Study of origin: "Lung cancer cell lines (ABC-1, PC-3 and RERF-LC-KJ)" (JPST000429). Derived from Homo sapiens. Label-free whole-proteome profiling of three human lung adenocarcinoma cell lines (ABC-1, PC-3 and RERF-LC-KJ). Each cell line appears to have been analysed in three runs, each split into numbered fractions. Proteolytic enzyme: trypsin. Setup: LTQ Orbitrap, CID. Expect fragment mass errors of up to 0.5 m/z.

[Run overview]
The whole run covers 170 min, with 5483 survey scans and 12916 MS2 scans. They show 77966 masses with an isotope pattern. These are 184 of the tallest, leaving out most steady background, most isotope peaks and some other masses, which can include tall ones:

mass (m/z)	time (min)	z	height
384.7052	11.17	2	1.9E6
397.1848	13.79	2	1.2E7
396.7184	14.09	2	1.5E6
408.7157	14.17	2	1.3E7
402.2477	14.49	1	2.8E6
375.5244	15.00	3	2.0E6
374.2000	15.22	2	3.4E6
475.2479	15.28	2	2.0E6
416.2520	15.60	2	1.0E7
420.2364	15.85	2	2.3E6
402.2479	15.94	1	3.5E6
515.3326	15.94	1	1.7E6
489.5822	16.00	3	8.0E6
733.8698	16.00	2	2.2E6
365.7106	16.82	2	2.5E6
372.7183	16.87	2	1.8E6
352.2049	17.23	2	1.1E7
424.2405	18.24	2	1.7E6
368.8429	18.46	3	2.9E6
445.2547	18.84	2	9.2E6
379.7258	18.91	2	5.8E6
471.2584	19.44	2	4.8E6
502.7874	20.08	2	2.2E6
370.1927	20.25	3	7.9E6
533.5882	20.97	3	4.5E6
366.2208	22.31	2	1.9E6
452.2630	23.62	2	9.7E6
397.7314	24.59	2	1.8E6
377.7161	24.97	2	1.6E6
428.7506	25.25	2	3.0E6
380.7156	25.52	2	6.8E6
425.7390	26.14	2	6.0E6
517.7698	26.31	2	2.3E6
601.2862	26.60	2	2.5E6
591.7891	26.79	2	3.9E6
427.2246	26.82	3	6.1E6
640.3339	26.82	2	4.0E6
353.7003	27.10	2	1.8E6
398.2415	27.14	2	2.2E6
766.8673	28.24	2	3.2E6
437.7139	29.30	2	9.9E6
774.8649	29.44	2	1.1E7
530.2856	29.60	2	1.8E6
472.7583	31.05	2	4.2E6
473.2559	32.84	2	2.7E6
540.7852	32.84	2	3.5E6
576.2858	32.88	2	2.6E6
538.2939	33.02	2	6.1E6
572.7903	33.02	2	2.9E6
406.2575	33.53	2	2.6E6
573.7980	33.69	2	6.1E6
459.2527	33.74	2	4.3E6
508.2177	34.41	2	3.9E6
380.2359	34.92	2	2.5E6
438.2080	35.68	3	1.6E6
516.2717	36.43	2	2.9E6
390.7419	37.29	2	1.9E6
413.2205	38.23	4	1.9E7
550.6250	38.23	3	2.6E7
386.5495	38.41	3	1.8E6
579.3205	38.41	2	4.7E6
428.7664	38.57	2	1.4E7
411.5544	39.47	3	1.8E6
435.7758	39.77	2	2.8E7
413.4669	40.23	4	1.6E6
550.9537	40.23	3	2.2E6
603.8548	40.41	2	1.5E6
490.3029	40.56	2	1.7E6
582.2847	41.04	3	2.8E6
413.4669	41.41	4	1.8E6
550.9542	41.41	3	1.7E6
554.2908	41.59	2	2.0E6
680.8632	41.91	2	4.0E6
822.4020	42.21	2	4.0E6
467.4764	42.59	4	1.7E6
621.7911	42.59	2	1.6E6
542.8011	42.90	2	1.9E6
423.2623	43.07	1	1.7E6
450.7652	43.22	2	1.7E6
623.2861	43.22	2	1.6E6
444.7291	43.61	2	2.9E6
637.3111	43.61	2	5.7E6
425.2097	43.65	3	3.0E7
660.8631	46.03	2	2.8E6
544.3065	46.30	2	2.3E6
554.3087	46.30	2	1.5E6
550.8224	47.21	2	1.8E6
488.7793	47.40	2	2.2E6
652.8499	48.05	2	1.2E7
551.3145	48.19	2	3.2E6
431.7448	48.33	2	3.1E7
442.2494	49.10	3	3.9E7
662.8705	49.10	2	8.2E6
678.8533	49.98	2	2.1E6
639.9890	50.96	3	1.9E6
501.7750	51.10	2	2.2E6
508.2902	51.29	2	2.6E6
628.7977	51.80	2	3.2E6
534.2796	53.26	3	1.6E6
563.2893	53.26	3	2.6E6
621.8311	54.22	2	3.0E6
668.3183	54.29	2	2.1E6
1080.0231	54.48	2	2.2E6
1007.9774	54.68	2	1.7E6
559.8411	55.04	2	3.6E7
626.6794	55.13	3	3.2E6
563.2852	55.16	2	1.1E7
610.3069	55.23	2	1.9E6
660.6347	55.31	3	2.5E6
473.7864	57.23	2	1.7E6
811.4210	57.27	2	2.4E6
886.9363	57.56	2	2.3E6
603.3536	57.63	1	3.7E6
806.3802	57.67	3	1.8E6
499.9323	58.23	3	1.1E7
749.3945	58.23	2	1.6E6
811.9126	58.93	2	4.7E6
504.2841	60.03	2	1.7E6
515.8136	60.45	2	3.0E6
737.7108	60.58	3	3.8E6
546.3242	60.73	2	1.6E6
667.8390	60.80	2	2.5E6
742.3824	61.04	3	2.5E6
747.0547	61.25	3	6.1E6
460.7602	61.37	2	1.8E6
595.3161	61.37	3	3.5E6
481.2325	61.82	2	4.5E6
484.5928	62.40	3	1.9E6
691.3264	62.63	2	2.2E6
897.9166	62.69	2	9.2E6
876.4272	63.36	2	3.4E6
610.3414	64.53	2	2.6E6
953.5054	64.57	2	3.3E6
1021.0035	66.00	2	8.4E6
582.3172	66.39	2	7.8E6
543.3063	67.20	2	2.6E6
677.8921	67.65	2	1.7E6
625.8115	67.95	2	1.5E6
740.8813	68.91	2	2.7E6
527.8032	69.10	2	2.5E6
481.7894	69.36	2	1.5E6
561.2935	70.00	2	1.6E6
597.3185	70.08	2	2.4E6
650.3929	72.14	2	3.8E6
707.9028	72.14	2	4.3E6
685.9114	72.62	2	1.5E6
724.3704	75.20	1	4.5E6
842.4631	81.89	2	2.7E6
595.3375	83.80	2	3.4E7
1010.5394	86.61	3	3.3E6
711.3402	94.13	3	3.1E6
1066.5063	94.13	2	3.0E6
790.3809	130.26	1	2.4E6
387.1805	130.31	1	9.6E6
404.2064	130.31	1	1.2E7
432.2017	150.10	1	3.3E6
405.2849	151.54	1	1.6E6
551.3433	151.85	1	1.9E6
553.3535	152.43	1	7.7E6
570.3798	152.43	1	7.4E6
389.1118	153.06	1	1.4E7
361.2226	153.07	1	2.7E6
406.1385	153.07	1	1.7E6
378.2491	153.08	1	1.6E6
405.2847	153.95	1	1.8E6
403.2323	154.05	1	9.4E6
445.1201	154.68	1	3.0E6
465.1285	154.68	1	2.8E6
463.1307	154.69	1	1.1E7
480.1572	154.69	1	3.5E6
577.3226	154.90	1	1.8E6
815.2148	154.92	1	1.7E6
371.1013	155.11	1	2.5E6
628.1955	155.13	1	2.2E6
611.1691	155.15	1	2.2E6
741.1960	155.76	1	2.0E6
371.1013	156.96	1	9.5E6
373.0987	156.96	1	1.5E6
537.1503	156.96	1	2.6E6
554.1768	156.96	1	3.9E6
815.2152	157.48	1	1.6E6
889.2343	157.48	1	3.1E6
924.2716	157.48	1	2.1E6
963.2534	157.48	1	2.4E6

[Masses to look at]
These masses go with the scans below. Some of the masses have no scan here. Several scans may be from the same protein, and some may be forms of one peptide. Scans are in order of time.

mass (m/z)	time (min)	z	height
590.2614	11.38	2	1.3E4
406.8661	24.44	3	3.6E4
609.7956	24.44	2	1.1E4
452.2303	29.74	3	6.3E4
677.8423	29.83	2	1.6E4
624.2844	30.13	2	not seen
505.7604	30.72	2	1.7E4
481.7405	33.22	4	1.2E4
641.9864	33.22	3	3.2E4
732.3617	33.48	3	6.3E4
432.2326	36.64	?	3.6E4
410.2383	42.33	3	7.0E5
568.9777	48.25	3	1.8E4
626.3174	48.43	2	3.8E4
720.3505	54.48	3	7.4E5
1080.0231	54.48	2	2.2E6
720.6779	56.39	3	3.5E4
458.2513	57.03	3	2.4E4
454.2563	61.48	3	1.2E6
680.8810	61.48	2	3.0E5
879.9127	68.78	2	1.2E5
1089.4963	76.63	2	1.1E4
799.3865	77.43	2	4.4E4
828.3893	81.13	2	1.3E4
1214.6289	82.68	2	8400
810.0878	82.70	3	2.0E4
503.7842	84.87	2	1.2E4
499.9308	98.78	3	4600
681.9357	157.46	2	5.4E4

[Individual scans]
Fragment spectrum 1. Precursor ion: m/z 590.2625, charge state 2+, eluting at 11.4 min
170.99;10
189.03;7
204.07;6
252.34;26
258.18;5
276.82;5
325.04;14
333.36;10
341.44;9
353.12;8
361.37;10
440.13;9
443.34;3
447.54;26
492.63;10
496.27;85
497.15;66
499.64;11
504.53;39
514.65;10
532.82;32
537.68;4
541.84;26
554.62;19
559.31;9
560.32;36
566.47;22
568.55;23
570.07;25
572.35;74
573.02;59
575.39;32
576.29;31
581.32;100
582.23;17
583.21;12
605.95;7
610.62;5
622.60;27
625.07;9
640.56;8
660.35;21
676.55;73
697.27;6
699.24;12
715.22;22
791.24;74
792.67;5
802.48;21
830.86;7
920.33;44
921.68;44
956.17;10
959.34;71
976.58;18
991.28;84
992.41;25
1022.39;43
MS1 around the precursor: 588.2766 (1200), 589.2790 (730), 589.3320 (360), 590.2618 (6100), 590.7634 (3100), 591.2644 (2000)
Peaks accounted for:
- 204.07: y2 +GK
- 333.36: y3 +E
- 447.54: y4 +N
- 575.39: y5 +Q
- 676.55: y6 +T
- 791.24: y7 +D
- 920.33: y8 +E
- 991.28: y9 +A
- 496.27: y9^2+
- 189.03: b2 +ST
- 504.53: b5 +AED
- 976.58: b9
- 170.99: b2-H2O
- 361.37: a4
- 581.32: prec-H2O^2+
- 992.41: y9 13C
Peptide: STAEDTQNEGK (99%)
From: Translation initiation factor IF-3, mitochondrial (MTIF3, Q9H2K0)

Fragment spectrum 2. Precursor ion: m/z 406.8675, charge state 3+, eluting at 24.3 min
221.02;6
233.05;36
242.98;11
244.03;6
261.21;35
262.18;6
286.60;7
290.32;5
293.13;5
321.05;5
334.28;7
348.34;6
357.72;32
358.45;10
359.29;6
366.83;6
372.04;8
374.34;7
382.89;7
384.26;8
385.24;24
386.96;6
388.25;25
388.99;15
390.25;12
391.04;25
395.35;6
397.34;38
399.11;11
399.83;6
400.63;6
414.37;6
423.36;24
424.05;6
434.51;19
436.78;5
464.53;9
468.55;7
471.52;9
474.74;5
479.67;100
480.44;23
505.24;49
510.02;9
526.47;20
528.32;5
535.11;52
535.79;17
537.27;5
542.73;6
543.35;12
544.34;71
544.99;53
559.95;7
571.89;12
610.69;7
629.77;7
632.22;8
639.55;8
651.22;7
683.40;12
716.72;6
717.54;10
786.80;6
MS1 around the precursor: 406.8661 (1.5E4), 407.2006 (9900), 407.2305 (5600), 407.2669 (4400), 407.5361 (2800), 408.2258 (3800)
Peaks accounted for:
- 261.21: y2 +NK
- 505.24: y4 +ML
- 544.34: y9^2+
- 357.72: b6^2+
- 233.05: a2
- 423.36: y7^2+ or b7^2+
- 479.67: b8^2+ or y8^2+
Peptide: MEINPEMLNK (85%)
From: Ubiquitin carboxyl-terminal hydrolase isozyme L1 (UCHL1, P09936)

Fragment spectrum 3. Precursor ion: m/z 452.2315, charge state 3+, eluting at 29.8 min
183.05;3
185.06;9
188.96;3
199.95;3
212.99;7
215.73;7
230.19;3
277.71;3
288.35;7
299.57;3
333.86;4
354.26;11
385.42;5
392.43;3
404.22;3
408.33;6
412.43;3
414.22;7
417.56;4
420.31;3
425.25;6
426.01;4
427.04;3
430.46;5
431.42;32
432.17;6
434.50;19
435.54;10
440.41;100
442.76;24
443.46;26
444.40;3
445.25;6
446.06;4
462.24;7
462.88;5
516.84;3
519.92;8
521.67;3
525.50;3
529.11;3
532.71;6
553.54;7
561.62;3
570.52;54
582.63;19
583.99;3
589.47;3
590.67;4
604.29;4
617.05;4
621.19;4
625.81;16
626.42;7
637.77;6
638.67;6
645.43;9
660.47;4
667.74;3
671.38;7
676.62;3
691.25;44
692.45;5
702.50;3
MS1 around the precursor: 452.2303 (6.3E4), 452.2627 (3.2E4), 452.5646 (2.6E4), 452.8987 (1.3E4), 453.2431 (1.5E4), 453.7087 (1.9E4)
Peaks accounted for:
- 288.35: y2 +IR
- 425.25: y3 +H
- 519.92: y8^2+
- 570.52: y9^2+ +T
- 432.17: b4
Peptide: NTTDQELQHIR (99%)
From: Eukaryotic translation initiation factor 6 (EIF6, P56537)

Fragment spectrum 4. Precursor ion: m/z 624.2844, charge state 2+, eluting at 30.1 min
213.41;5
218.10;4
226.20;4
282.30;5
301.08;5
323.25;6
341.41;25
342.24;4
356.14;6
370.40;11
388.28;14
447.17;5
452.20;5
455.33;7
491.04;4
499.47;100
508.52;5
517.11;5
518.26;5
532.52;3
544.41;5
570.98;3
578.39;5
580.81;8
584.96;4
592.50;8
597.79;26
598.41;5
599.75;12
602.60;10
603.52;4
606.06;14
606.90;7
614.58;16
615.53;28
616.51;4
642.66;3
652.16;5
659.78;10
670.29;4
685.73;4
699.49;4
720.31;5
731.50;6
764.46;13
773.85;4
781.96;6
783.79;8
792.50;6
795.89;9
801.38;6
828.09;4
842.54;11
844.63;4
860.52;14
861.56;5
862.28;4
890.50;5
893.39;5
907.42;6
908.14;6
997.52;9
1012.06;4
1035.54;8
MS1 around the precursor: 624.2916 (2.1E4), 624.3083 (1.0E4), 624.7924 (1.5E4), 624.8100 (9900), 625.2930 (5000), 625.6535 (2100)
Peaks accounted for:
- 388.28: y4
- 792.50: y7 +M(+15.99)QE
- 282.30: b3 +(-17.03)-QGI
- 731.50: b7
- 860.52: b8 +E
- 226.20: y2-H2O
- 370.40: y4-H2O
- 499.47: y5-H2O
- 842.54: b8-H2O
- 341.41: a4
- 615.53: prec-H2O^2+
Peptide: (-17.03)-QGISSM(+15.99)QESGPK (95%)
From: Transcription initiation factor IIE subunit beta (GTF2E2, P29084)

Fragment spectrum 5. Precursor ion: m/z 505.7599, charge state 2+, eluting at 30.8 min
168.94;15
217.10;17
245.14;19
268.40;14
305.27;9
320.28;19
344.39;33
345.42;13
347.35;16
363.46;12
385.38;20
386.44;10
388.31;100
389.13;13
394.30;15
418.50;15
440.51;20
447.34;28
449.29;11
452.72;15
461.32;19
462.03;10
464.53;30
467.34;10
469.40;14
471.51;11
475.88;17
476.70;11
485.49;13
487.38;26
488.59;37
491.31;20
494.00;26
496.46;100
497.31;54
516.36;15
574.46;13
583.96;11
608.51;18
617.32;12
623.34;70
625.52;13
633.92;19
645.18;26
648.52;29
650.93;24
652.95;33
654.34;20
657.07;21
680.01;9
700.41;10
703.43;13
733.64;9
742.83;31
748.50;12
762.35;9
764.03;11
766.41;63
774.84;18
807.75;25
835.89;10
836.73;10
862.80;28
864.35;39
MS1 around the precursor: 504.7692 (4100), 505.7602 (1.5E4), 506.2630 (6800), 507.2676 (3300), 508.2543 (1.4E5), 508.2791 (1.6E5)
Peaks accounted for:
- 388.31: y5
- 516.36: y6 +Q
- 766.41: y8 +IH
- 449.29: y9^2+ +M
- 245.14: b2 +IM
- 623.34: b5 +IHQ
- 864.35: b8 +PSG
- 703.43: b6-NH3
- 217.10: a2
- 467.34: a4
- 496.46: prec-H2O^2+
- 389.13: y5 13C
Peptide: IMIHQPSGGA (99%)
From: ATP-dependent Clp protease proteolytic subunit, mitochondrial (CLPP, Q16740)

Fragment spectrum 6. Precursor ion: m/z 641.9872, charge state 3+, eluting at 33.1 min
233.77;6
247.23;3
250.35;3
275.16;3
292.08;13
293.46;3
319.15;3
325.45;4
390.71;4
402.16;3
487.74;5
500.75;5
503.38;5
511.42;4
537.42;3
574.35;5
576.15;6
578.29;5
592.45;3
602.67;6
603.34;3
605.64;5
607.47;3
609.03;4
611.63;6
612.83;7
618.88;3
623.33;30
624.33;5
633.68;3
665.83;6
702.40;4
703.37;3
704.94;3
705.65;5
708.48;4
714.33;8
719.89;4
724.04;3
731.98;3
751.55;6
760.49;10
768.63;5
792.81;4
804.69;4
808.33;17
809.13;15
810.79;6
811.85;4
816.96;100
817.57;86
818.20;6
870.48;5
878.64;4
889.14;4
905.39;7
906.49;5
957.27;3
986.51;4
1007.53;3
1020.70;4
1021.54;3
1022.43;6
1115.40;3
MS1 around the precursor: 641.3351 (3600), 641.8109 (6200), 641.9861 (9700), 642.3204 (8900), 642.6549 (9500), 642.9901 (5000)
Peaks accounted for:
- 905.39: y16^2+
- 760.49: b14^2+
- 816.96: b15^2+ +N
- 808.33: b15-H2O^2+
Peptide: LGPARHGEM(+15.99)WAISPNDR picked at isotope +1 (85%) / LGPARHGEMW(+15.99)AISPNDR picked at isotope +1 (10%)
Positional isomers that this scan does not fully resolve.
From: Erbin (ERBIN, Q96RT1)

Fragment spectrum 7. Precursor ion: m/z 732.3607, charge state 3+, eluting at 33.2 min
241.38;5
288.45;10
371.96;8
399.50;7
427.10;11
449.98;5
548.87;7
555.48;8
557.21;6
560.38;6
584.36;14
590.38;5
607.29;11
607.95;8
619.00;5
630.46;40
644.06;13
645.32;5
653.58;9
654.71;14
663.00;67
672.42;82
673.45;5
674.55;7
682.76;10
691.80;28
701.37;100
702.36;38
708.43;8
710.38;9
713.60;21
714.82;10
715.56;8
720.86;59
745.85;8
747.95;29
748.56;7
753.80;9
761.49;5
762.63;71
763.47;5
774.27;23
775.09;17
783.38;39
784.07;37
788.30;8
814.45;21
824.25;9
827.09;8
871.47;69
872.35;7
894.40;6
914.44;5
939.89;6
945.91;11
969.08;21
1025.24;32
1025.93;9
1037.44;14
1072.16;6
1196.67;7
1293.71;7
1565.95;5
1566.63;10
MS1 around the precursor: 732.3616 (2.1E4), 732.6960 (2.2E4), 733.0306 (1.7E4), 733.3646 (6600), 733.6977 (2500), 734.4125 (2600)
Peaks accounted for:
- 630.46: y6
- 701.37: y7 +A
- 814.45: y8 +I
- 871.47: y9 +G
- 557.21: y11^2+ +NQ
- 762.63: y15^2+
- 827.09: y16^2+ +E
- 672.42: b5
- 1196.67: b10
- 663.00: b11^2+ +Q
- 691.80: b12^2+ +G
- 747.95: b13^2+ +I
- 783.38: b14^2+ +A
- 1025.24: b19^2+
- 774.27: b14-H2O^2+
- 682.76: b12-NH3^2+ or b12-H2O^2+
- 673.45: b5 13C
- 702.36: y7 13C
- 872.35: y9 13C
Peptide: RQEEEPPTDNQGIAPSGEIK (99%)
From: P antigen family member 5 (PAGE5, Q96GU1)

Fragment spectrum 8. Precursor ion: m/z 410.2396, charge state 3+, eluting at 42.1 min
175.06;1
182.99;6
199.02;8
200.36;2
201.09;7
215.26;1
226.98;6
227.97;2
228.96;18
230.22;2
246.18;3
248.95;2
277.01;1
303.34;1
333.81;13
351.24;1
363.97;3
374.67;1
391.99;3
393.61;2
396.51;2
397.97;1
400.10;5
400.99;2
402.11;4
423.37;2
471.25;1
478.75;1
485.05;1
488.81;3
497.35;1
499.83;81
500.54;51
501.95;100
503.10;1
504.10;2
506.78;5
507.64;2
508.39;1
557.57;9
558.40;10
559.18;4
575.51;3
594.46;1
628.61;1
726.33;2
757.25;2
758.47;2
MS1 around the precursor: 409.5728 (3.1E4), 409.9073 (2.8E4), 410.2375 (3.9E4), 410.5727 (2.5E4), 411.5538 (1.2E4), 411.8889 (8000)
Peaks accounted for:
- 246.18: y2 +AR
- 501.95: y4 +QQ
- 558.40: y11^2+
- 228.96: b5^2+ or y2-NH3
- 503.10: y4 13C
Peptide: LTLAGLGTQQAR (45%) / DLIEEVRKAR (5%)
Another sequence also explains some of the peaks.
From: Transient receptor potential cation channel subfamily M member 5 (TRPM5, Q9NZQ8), if the peptide is right

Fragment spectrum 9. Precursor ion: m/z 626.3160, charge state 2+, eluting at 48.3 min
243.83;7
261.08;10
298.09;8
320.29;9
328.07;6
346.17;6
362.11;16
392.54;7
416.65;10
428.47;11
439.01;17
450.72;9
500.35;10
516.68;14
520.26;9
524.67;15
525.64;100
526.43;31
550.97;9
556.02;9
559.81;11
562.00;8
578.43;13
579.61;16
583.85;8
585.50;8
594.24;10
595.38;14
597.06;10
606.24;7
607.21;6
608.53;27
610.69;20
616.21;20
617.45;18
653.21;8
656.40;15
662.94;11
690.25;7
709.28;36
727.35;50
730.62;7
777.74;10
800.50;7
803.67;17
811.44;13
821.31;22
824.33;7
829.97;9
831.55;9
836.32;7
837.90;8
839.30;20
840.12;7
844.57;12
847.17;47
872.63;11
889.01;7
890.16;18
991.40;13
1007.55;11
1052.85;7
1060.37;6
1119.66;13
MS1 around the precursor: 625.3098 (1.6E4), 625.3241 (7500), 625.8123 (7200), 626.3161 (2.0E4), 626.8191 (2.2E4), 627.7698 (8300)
Peaks accounted for:
- 261.08: y2 +QN
- 362.11: y3 +T
- 839.30: y7
- 500.35: b5
- 727.35: b7 +QV
- 991.40: b9 +YT
- 1119.66: b10 +Q
- 606.24: y5-H2O
- 821.31: y7-H2O
- 709.28: b7-H2O
- 840.12: y7 13C
Peptide: IADISQVYTQN (99%)
From: Proteasome subunit alpha type-6 (PSMA6, P60900)

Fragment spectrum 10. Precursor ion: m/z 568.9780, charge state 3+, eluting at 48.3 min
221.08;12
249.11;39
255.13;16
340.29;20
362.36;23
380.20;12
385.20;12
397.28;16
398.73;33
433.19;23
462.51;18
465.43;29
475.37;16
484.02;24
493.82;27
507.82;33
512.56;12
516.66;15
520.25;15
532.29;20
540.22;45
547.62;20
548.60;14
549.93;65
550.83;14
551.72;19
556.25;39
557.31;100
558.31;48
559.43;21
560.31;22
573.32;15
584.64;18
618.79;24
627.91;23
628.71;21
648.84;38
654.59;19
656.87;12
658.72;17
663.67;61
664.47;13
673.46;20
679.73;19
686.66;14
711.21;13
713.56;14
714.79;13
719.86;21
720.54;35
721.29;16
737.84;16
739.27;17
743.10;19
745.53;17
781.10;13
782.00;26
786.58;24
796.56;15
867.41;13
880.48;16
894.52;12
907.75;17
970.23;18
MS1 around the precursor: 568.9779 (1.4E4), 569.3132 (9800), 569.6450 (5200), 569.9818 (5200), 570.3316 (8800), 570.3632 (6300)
Peaks accounted for:
- 475.37: y4
- 673.46: y6 +TP
- 786.58: y7 +L
- 462.51: y8^2+ +H
- 584.64: y10^2+ +MI
- 627.91: y11^2+ +S
- 663.67: y12^2+ +A
- 719.86: y13^2+ +L
- 380.20: b3 +EHL
- 249.11: b2-H2O
- 433.19: b4-H2O
- 507.82: b9-H2O^2+
Peptide: EHLASMIHLTPTQVK (99%)
From: Homeobox protein Nkx-2.4 (NKX2-4, Q9H2Z4) (or a close relative)

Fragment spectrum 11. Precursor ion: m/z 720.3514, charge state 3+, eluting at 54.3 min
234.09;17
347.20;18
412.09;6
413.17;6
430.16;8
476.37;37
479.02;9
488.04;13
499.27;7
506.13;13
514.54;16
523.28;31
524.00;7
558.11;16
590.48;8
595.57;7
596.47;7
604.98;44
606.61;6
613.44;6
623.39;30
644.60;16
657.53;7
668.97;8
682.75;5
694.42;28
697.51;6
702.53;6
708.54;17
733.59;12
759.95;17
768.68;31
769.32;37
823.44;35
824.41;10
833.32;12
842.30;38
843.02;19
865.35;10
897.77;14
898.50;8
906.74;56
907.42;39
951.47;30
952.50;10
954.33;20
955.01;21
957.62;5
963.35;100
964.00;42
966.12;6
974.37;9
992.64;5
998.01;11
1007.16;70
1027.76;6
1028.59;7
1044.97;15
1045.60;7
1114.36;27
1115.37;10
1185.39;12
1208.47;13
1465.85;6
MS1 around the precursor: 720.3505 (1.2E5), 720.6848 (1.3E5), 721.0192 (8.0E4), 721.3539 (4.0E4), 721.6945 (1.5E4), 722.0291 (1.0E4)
Peaks accounted for:
- 234.09: y2 +SK
- 347.20: y3 +I
- 476.37: y4 +E
- 623.39: y5 +F
- 694.42: y6 +A
- 823.44: y7 +E
- 951.47: y8 +Q
- 558.11: y9^2+ +Y
- 657.53: y11^2+ +QA
- 865.35: y15^2+
- 430.16: b4
- 974.37: b9
- 488.04: b9^2+
- 1045.60: b10 +A
- 523.28: b10^2+
- 1208.47: b11 +Y
- 604.98: b11^2+
- 668.97: b12^2+ +Q
- 1465.85: b13 +E
- 733.59: b13^2+
- 769.32: b14^2+ +A
- 842.30: b15^2+ +F
- 906.74: b16^2+ +E
- 963.35: b17^2+ +I
- 1007.16: b18^2+ +S
- 413.17: b4-NH3
- 499.27: b5-H2O
- 613.44: b6-H2O
- 479.02: b9-H2O^2+
- 514.54: b10-H2O^2+
- 759.95: b14-H2O^2+
- 833.32: b15-H2O^2+
- 998.01: b18-H2O^2+
- 824.41: y7 13C
- 952.50: y8 13C
Peptide: QTTVSNSQQAYQEAFEISK (99%)
From: 14-3-3 protein beta/alpha (YWHAB, P31946)

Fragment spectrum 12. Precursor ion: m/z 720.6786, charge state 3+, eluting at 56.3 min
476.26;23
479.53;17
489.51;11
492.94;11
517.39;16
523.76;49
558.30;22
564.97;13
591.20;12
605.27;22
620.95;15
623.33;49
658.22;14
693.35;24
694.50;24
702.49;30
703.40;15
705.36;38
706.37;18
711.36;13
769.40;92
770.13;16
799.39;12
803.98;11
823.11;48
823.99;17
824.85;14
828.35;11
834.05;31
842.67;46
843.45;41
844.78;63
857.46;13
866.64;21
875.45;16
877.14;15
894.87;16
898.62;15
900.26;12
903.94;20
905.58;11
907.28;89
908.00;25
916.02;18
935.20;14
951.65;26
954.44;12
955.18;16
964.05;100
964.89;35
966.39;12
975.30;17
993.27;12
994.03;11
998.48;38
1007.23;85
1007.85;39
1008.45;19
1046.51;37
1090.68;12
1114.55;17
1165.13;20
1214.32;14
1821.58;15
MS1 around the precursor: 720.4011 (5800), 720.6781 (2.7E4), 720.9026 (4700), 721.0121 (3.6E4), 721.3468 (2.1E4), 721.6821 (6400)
Against scan 11, the neutral mass is about 0.98 Da heavier. Recurring here: scan 11's b10^2+, b14^2+, b15^2+, b18^2+, y4, y5, y6 and y8.
Peaks accounted for:
- 476.26: y4
- 623.33: y5 +F
- 694.50: y6 +A
- 951.65: y8 +QE
- 1114.55: y9 +Y
- 966.39: y17^2+
- 517.39: b5
- 975.30: b9
- 1046.51: b10 +A
- 523.76: b10^2+
- 769.40: b14^2+
- 842.67: b15^2+ +F
- 907.28: b16^2+ +E
- 964.05: b17^2+ +I
- 1007.23: b18^2+ +S
- 479.53: b9-H2O^2+
- 834.05: b15-H2O^2+
- 898.62: b16-H2O^2+
- 955.18: b17-H2O^2+
- 998.48: b18-H2O^2+
- 605.27: b11^2+ or y5-H2O
Peptide: QTTVSN(+0.98)SQQAYQEAFEISK (65%) / QTTVSNSQQ(+0.98)AYQEAFEISK (15%) / Q(+0.98)TTVSNSQQAYQEAFEISK (10%)
Positional isomers that this scan does not fully resolve.
From: 14-3-3 protein beta/alpha (YWHAB, P31946)

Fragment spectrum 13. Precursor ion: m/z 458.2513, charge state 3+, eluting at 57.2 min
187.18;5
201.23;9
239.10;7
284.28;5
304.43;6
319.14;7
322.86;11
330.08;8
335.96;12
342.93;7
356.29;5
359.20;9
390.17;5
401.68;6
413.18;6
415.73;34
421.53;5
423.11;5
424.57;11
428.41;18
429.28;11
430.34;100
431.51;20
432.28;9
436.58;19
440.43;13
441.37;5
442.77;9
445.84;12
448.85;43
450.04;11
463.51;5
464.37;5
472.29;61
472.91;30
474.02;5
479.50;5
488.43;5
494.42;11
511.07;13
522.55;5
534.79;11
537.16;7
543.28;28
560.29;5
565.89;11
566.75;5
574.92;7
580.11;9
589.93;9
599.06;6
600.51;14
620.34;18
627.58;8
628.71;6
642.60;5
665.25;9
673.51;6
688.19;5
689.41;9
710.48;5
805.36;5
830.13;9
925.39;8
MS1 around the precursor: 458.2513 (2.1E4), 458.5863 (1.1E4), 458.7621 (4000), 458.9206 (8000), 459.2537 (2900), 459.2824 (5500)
Peaks accounted for:
- 356.29: y3-NH3
- 415.73: y8^2+ or b8^2+
- 430.34: y4 or b4
- 472.29: y9^2+ or b9^2+
- 543.28: y5 or b5
Peptide: ARAMLSAELGPEK (85%)
From: Ras and Rab interactor 1 (RIN1, Q13671)

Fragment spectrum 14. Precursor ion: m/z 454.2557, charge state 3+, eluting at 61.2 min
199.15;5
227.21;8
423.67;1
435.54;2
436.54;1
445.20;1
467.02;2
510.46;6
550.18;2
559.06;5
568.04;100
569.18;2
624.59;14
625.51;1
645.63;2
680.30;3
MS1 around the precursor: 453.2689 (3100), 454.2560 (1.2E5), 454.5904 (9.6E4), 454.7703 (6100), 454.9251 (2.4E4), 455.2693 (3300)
Peaks accounted for:
- 467.02: y8^2+
- 510.46: y9^2+ +S
- 568.04: y10^2+ +D
- 624.59: y11^2+ +L
- 227.21: b2 +LL
- 199.15: a2
Peptide: LLDSSTVTHLFK (99%)
From: Proteasome subunit alpha type-6 (PSMA6, P60900)

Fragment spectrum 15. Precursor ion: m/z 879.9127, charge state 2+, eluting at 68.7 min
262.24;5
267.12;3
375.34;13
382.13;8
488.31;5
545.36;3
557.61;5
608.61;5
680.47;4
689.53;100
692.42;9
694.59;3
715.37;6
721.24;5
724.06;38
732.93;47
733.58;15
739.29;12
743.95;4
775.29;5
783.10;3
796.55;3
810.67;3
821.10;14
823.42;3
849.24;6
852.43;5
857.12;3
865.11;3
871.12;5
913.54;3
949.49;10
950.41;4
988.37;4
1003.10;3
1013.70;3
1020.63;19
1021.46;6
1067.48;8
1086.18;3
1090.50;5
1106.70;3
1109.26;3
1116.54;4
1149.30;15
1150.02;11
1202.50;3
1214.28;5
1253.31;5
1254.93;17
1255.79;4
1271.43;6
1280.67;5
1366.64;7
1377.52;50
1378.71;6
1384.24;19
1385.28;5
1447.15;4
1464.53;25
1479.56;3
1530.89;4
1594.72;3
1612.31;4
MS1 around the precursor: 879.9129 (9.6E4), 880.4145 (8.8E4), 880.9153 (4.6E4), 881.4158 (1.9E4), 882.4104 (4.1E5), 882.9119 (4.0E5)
Peaks accounted for:
- 262.24: y2 +DK
- 375.34: y3 +L
- 488.31: y4 +I
- 545.36: y5 +G
- 692.42: y6 +F
- 821.10: y7 +E
- 949.49: y8 +Q
- 1020.63: y9 +A
- 1149.30: y10 +E
- 1280.67: y11 +M
- 1377.52: y12 +P
- 689.53: y12^2+
- 1464.53: y13 +S
- 732.93: y13^2+
- 382.13: b3 +YMS
- 739.29: b6 +PME
- 1067.48: b9 +AQE
- 1214.28: b10 +F
- 1271.43: b11 +G
- 724.06: y13-H2O^2+
- 721.24: b6-H2O
- 1366.64: b12-H2O
- 1479.56: b13-H2O
- 1594.72: b14-H2O
- 267.12: a2
- 950.41: y8 13C
- 1021.46: y9 13C
- 1378.71: y12 13C
Peptide: YMSPMEAQEFGILDK (99%)
From: ATP-dependent Clp protease proteolytic subunit, mitochondrial (CLPP, Q16740)

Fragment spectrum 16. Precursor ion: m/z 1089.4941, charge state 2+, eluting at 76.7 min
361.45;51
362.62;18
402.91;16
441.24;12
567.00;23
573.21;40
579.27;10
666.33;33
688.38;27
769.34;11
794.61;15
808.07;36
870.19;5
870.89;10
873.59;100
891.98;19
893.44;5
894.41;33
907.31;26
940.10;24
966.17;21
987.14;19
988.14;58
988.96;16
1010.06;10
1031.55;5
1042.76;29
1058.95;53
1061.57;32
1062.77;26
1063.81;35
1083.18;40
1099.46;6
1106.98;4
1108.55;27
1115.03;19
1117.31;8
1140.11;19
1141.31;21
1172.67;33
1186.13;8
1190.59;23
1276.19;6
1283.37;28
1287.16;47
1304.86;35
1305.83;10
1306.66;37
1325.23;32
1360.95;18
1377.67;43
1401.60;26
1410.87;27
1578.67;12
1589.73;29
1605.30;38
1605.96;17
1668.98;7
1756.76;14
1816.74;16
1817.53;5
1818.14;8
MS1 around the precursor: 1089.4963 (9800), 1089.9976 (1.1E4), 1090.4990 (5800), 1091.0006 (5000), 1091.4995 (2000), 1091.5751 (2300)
Peaks accounted for:
- 361.45: y2 +WR
- 573.21: y4 +PD
- 873.59: y6 +WN
- 1172.67: y9 +AID
- 1401.60: y11 +DN
- 1668.98: y14 +GPI
- 567.00: b5
- 1190.59: b11
- 1605.96: b14 +DWN
- 362.62: y2 13C
Peptide: YQMSGPIDNAIDWNPDWR (99%)
From: DNA-directed RNA polymerase III subunit RPC7-like (POLR3GL, Q9BT43)

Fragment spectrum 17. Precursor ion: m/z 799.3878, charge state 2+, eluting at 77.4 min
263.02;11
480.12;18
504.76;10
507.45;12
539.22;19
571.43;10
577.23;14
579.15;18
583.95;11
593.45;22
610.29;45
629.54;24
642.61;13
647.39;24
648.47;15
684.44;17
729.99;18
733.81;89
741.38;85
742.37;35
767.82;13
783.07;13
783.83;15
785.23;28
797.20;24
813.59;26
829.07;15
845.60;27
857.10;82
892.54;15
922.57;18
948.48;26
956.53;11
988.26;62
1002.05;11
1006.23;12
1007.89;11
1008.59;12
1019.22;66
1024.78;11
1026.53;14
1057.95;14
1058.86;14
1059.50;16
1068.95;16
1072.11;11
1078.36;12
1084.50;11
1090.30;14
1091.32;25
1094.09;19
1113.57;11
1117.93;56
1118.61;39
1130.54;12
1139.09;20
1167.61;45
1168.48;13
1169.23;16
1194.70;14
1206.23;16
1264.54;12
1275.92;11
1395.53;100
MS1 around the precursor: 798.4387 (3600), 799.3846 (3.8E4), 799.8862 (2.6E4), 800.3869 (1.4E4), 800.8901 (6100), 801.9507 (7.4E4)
Peaks accounted for:
- 480.12: y5
- 579.15: y6 +V
- 857.10: y8 +DY
- 988.26: y9 +M
- 1059.50: y10 +A
- 1130.54: y11 +A
- 539.22: b6
- 610.29: b7 +A
- 741.38: b8 +M
- 1019.22: b10 +DY
- 1118.61: b11 +V
- 1395.53: b14 +GGY
Peptide: AVPEAAAMDYVGGYAL (99%)
From: Oxaloacetate tautomerase FAHD1, mitochondrial (FAHD1, Q6P587)

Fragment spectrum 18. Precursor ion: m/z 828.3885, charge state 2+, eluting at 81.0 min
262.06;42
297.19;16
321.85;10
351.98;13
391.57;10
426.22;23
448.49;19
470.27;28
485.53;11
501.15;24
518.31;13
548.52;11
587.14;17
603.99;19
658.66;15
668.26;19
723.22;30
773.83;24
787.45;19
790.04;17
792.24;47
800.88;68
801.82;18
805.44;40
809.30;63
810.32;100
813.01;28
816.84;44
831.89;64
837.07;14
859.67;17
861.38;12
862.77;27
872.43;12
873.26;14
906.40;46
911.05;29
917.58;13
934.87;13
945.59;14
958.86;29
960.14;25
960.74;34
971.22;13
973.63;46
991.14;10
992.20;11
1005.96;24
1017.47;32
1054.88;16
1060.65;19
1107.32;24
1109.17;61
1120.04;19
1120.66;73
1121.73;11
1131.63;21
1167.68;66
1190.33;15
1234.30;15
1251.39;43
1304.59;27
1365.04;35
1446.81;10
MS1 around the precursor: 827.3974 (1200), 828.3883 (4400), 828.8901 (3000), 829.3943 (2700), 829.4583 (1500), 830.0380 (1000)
Peaks accounted for:
- 262.06: y2 +DK
- 805.44: y6
- 906.40: y7 +T
- 1120.66: y9 +DV
- 1251.39: y10 +M
- 787.45: y6-H2O
- 518.31: b5-H2O
- 1121.73: y9 13C
Peptide: FGSIMDVTEEVWDK (50%) / FGSLMDVTEEVWDK (50%)
The I/L forms fit the peaks equally well.
From: Dehydrogenase/reductase SDR family member 4 (DHRS4, Q9BTZ2) (or a close relative)

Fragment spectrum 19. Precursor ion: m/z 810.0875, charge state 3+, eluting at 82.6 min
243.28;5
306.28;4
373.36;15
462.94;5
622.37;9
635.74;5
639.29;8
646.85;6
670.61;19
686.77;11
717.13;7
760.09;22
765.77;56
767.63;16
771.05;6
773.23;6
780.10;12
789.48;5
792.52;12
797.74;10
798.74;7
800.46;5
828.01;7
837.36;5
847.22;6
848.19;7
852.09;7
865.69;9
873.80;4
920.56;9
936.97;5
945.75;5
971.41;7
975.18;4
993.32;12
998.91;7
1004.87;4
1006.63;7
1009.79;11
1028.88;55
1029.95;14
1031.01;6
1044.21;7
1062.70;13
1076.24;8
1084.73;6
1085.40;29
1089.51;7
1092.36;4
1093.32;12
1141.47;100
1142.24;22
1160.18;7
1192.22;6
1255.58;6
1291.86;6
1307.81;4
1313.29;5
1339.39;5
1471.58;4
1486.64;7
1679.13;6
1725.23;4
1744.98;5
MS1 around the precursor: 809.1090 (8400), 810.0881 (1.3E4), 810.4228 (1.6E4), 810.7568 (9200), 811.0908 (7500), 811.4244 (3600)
Peaks accounted for:
- 373.36: y3 +LLK
- 1089.51: y9
- 1093.32: y21^2+
- 639.29: b7
- 767.63: b8 +Q
- 670.61: b14^2+
- 1486.64: b15 +F
- 993.32: b19^2+
- 1085.40: b21^2+ +AL
- 1141.47: b22^2+ +L
- 243.28: y2-NH3
- 797.74: y7-NH3
- 622.37: b7-NH3
- 1076.24: b21-H2O^2+
- 686.77: y6 or y12-NH3^2+
- 1028.88: b20^2+ or y19^2+
Peptide: NEGAPAVQGTDVEAFQQELALLK (90%)
From: P antigen family member 5 (PAGE5, Q96GU1)

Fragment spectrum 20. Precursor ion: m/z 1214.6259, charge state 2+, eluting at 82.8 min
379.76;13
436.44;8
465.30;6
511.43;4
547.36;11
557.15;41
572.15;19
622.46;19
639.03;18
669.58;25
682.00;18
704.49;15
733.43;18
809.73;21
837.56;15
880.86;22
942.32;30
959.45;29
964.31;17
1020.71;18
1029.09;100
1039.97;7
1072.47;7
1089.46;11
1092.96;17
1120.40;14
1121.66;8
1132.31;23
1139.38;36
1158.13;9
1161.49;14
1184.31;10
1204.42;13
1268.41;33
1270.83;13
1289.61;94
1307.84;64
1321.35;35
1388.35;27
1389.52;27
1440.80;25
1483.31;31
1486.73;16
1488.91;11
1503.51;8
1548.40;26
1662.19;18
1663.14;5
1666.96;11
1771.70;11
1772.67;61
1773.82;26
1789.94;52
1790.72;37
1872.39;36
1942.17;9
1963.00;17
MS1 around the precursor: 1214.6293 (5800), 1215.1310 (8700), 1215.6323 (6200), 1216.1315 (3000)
The same neutral mass as scan 19, in a different charge state and at about the same time. The peaks in common include that scan's b7, y9 and y21^2+.
Peaks accounted for:
- 557.15: y5
- 942.32: y8 +QQE
- 1089.46: y9 +F
- 1289.61: y11 +EA
- 1503.51: y13 +DV
- 1789.94: y16 +QGT
- 1029.09: y19^2+ +PAV
- 1092.96: y21^2+ +GA
- 639.03: b7
- 1139.38: b12
- 1268.41: b13 +E
- 1072.47: y9-NH3
- 1771.70: y16-H2O
- 1121.66: b12-H2O
- 1321.35: b14-H2O
- 1486.73: b15 or y13-NH3
Peptide: NEGAPAVQGTDVEAFQQELALLK (99%)
From: P antigen family member 5 (PAGE5, Q96GU1)

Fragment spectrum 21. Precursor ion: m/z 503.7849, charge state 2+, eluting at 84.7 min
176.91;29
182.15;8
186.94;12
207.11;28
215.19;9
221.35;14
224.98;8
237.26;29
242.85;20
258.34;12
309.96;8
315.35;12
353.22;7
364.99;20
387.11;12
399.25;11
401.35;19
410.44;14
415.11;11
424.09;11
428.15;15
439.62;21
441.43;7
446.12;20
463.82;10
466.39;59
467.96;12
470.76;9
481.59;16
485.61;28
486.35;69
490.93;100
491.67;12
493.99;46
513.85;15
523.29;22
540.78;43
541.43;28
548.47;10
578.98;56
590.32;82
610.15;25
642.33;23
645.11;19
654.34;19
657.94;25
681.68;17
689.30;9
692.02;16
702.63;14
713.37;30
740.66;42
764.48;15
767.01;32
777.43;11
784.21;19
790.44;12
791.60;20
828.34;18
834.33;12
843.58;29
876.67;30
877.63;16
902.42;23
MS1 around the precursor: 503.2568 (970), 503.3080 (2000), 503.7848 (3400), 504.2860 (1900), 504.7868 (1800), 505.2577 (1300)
Peaks accounted for:
- 364.99: y3 +AFQ
- 466.39: y4 +T
- 578.98: y5 +L
- 428.15: b4
- 541.43: b5 +L
- 642.33: b6 +T
- 713.37: b7 +A
- 523.29: b5-H2O
Peptide: SLNILTAFQ (95%)
From: Endoplasmic reticulum resident protein 29 (ERP29, P30040)

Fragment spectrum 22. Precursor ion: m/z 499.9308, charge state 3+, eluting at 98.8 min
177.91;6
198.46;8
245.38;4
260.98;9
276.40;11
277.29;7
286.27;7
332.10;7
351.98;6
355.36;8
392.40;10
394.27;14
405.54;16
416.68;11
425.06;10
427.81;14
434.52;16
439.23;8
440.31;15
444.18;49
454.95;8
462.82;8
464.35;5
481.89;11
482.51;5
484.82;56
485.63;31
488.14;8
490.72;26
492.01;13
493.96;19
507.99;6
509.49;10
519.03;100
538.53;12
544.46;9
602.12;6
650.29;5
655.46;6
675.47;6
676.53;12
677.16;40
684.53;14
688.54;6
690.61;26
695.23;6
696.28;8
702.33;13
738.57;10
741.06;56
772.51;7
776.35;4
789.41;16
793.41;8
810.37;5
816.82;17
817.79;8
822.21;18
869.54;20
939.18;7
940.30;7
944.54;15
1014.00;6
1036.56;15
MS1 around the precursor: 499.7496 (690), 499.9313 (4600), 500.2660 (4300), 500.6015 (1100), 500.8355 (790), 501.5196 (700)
Peaks accounted for: no assignments
Peptide: unknown

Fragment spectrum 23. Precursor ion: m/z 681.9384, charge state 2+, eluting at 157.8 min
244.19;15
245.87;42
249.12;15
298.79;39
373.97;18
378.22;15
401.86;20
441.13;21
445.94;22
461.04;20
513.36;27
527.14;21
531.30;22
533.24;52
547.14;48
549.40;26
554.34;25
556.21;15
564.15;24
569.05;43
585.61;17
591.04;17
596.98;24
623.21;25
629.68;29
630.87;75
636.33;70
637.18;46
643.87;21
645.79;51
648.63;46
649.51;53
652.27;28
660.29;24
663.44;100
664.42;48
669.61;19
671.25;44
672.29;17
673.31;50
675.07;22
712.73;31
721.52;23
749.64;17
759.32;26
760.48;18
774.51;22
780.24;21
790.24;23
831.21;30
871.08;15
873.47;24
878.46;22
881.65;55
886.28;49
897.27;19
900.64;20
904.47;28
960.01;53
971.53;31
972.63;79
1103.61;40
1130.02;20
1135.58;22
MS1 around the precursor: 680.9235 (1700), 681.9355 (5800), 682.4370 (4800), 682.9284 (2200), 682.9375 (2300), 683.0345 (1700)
Peaks accounted for: no assignments
Peptide: no confident match

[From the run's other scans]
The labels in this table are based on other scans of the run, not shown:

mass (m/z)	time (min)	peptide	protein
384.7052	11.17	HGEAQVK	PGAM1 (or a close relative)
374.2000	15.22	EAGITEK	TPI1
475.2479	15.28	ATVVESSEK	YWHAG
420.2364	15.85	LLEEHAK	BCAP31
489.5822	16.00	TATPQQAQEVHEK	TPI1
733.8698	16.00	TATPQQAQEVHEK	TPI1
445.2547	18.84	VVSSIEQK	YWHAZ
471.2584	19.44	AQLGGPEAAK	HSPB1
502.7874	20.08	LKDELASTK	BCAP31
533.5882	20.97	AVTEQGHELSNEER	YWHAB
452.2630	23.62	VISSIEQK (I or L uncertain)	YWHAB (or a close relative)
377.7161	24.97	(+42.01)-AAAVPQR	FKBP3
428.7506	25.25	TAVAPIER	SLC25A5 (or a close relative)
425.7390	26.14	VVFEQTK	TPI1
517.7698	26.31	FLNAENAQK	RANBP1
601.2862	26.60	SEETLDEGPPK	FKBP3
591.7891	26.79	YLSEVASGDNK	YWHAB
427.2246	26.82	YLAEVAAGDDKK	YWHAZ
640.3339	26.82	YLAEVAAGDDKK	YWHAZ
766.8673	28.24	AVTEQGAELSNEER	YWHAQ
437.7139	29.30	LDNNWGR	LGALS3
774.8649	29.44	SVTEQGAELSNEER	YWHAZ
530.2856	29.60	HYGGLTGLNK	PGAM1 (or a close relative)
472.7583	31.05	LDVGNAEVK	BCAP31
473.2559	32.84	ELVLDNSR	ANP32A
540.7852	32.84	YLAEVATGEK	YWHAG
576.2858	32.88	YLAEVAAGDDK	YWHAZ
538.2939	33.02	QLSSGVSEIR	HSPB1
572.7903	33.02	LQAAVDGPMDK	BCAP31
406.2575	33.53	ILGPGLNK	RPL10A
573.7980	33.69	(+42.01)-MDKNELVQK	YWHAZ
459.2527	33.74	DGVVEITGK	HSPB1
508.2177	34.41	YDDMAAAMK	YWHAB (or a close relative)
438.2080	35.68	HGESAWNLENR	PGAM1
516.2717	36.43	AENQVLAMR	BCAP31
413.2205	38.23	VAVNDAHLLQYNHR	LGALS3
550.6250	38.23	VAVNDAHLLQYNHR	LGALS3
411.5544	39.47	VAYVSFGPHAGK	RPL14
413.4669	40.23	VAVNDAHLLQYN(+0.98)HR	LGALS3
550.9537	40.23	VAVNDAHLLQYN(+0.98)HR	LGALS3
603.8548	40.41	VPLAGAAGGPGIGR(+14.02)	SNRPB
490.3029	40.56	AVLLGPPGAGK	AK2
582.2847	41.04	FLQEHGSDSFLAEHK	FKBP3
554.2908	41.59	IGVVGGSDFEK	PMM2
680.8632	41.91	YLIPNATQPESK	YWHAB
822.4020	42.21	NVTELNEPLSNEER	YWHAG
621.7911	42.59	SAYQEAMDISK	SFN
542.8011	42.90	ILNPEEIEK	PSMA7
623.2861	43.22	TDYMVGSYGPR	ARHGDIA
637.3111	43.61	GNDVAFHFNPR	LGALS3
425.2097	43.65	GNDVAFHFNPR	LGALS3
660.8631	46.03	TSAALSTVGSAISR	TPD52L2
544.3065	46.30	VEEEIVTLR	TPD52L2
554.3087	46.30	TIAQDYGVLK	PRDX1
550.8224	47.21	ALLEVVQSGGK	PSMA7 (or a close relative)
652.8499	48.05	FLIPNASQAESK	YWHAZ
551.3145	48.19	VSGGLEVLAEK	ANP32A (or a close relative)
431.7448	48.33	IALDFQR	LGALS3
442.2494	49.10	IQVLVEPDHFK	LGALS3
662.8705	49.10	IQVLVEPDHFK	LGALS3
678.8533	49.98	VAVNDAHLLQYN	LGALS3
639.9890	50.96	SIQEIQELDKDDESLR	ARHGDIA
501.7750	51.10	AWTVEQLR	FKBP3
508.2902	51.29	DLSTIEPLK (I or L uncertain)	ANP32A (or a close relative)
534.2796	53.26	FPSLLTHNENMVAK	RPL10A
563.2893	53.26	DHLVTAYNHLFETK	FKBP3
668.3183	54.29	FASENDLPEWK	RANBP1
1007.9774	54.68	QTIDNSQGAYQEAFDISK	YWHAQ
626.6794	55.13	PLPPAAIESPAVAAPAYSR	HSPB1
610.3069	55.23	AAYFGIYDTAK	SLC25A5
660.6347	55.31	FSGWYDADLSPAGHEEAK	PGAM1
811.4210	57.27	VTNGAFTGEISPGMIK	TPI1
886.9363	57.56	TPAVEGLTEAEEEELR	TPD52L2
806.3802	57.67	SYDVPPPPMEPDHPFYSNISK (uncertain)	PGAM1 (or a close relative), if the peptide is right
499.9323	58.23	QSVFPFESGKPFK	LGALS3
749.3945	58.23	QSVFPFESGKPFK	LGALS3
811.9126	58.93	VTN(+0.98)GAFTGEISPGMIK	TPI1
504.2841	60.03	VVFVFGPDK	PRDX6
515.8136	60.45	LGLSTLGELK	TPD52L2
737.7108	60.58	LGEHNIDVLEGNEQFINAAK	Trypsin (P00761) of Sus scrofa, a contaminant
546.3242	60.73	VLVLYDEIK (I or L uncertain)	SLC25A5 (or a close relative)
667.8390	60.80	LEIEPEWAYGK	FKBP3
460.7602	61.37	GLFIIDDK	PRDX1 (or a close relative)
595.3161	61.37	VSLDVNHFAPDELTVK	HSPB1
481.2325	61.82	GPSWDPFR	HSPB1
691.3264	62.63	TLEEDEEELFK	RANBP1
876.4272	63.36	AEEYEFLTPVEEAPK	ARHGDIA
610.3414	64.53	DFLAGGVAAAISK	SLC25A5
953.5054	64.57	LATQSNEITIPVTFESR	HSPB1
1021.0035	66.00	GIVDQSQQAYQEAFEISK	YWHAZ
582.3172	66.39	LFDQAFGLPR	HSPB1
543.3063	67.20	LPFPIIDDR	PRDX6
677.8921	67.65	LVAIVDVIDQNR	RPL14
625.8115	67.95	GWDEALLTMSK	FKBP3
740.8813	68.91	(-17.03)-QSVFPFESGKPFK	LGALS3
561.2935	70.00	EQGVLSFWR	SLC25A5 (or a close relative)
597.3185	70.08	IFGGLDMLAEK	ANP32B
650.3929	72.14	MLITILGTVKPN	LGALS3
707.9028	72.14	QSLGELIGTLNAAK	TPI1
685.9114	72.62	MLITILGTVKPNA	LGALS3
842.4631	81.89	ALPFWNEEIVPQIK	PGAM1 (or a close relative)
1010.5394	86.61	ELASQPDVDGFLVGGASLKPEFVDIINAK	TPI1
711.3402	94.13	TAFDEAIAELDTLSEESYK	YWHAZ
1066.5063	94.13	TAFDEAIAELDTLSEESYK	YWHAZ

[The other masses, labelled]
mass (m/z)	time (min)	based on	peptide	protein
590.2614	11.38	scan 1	STAEDTQNEGK	MTIF3
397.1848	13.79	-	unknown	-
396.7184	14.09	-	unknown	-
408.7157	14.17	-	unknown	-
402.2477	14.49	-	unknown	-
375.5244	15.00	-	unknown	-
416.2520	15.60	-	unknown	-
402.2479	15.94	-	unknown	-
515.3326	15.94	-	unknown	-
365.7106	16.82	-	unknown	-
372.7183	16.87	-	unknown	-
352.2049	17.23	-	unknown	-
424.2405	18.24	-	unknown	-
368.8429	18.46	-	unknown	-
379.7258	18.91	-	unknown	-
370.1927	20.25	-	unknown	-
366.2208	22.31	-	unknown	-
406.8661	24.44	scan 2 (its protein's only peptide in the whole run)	MEINPEMLNK	UCHL1 (rests on one peptide)
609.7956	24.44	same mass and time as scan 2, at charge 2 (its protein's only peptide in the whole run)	MEINPEMLNK	UCHL1 (rests on one peptide)
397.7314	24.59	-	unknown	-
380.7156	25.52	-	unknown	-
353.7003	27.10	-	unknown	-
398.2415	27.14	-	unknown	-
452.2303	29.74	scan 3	NTTDQELQHIR	EIF6
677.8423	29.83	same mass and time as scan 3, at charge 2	NTTDQELQHIR	EIF6
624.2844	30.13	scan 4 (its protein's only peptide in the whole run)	(-17.03)-QGISSM(+15.99)QESGPK	GTF2E2 (rests on one peptide)
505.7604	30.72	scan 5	IMIHQPSGGA	CLPP
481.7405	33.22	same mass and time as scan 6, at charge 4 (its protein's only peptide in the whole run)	LGPARHGEM(+15.99)WAISPNDR picked at isotope +1 (site uncertain)	ERBIN (rests on one peptide)
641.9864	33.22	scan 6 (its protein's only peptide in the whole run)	LGPARHGEM(+15.99)WAISPNDR picked at isotope +1 (site uncertain)	ERBIN (rests on one peptide)
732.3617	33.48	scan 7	RQEEEPPTDNQGIAPSGEIK	PAGE5
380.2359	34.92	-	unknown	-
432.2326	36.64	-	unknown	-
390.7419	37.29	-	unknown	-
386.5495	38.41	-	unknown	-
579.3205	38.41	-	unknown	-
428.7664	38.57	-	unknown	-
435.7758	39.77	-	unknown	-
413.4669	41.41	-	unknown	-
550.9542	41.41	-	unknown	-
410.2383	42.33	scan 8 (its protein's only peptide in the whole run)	LTLAGLGTQQAR (only a guess)	TRPM5, if the peptide is right (rests on one peptide)
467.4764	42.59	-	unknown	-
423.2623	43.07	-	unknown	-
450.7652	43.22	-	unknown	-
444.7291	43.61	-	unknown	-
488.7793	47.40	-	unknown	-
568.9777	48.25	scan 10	EHLASMIHLTPTQVK	NKX2-4 (or a close relative)
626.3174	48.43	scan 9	IADISQVYTQN	PSMA6
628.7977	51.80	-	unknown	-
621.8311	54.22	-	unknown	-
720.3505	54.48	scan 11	QTTVSNSQQAYQEAFEISK	YWHAB
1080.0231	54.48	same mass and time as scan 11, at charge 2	QTTVSNSQQAYQEAFEISK	YWHAB
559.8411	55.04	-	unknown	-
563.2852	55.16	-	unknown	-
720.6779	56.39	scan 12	QTTVSN(+0.98)SQQAYQEAFEISK (site uncertain)	YWHAB
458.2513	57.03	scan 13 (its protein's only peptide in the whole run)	ARAMLSAELGPEK	RIN1 (rests on one peptide)
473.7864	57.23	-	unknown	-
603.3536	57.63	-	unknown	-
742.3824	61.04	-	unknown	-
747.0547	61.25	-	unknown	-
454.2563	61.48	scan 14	LLDSSTVTHLFK	PSMA6
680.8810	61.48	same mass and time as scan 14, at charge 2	LLDSSTVTHLFK	PSMA6
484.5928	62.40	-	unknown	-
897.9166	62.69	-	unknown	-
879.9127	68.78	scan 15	YMSPMEAQEFGILDK	CLPP
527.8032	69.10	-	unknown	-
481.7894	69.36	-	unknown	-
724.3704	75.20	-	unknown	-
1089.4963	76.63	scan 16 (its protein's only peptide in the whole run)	YQMSGPIDNAIDWNPDWR	POLR3GL (rests on one peptide)
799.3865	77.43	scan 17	AVPEAAAMDYVGGYAL	FAHD1
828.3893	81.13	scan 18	FGSIMDVTEEVWDK (I or L uncertain)	DHRS4 (or a close relative)
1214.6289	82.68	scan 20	NEGAPAVQGTDVEAFQQELALLK	PAGE5
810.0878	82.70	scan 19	NEGAPAVQGTDVEAFQQELALLK	PAGE5
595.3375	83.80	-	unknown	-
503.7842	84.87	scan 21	SLNILTAFQ	ERP29
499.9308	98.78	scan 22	unknown	-
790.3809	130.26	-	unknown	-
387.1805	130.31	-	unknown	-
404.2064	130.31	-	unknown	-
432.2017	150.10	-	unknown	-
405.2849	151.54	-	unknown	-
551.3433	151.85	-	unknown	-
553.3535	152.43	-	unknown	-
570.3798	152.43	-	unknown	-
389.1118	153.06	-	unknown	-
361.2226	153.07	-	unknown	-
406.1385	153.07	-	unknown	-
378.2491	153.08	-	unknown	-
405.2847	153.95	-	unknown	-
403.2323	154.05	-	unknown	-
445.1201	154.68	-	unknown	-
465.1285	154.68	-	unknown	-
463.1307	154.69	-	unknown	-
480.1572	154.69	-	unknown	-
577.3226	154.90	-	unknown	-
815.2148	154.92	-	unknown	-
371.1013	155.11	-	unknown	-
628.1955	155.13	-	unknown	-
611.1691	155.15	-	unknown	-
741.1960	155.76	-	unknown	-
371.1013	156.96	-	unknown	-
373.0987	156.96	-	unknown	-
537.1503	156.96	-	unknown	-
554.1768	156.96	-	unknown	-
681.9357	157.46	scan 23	unknown	-
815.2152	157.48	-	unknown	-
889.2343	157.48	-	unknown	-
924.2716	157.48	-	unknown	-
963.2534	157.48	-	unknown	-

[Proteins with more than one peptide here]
- Scans 5 and 15: 2 peptides of ATP-dependent Clp protease proteolytic subunit, mitochondrial (CLPP, Q16740). These scans cover residues 175-184 and 229-243 of its 277 residues.
- Scans 7, 19 and 20: 2 peptides of P antigen family member 5 (PAGE5, Q96GU1). These scans cover residues 56-98 of its 130 residues.
- Scans 9 and 14: 2 peptides of Proteasome subunit alpha type-6 (PSMA6, P60900). These scans cover residues 60-71 and 118-128 of its 246 residues.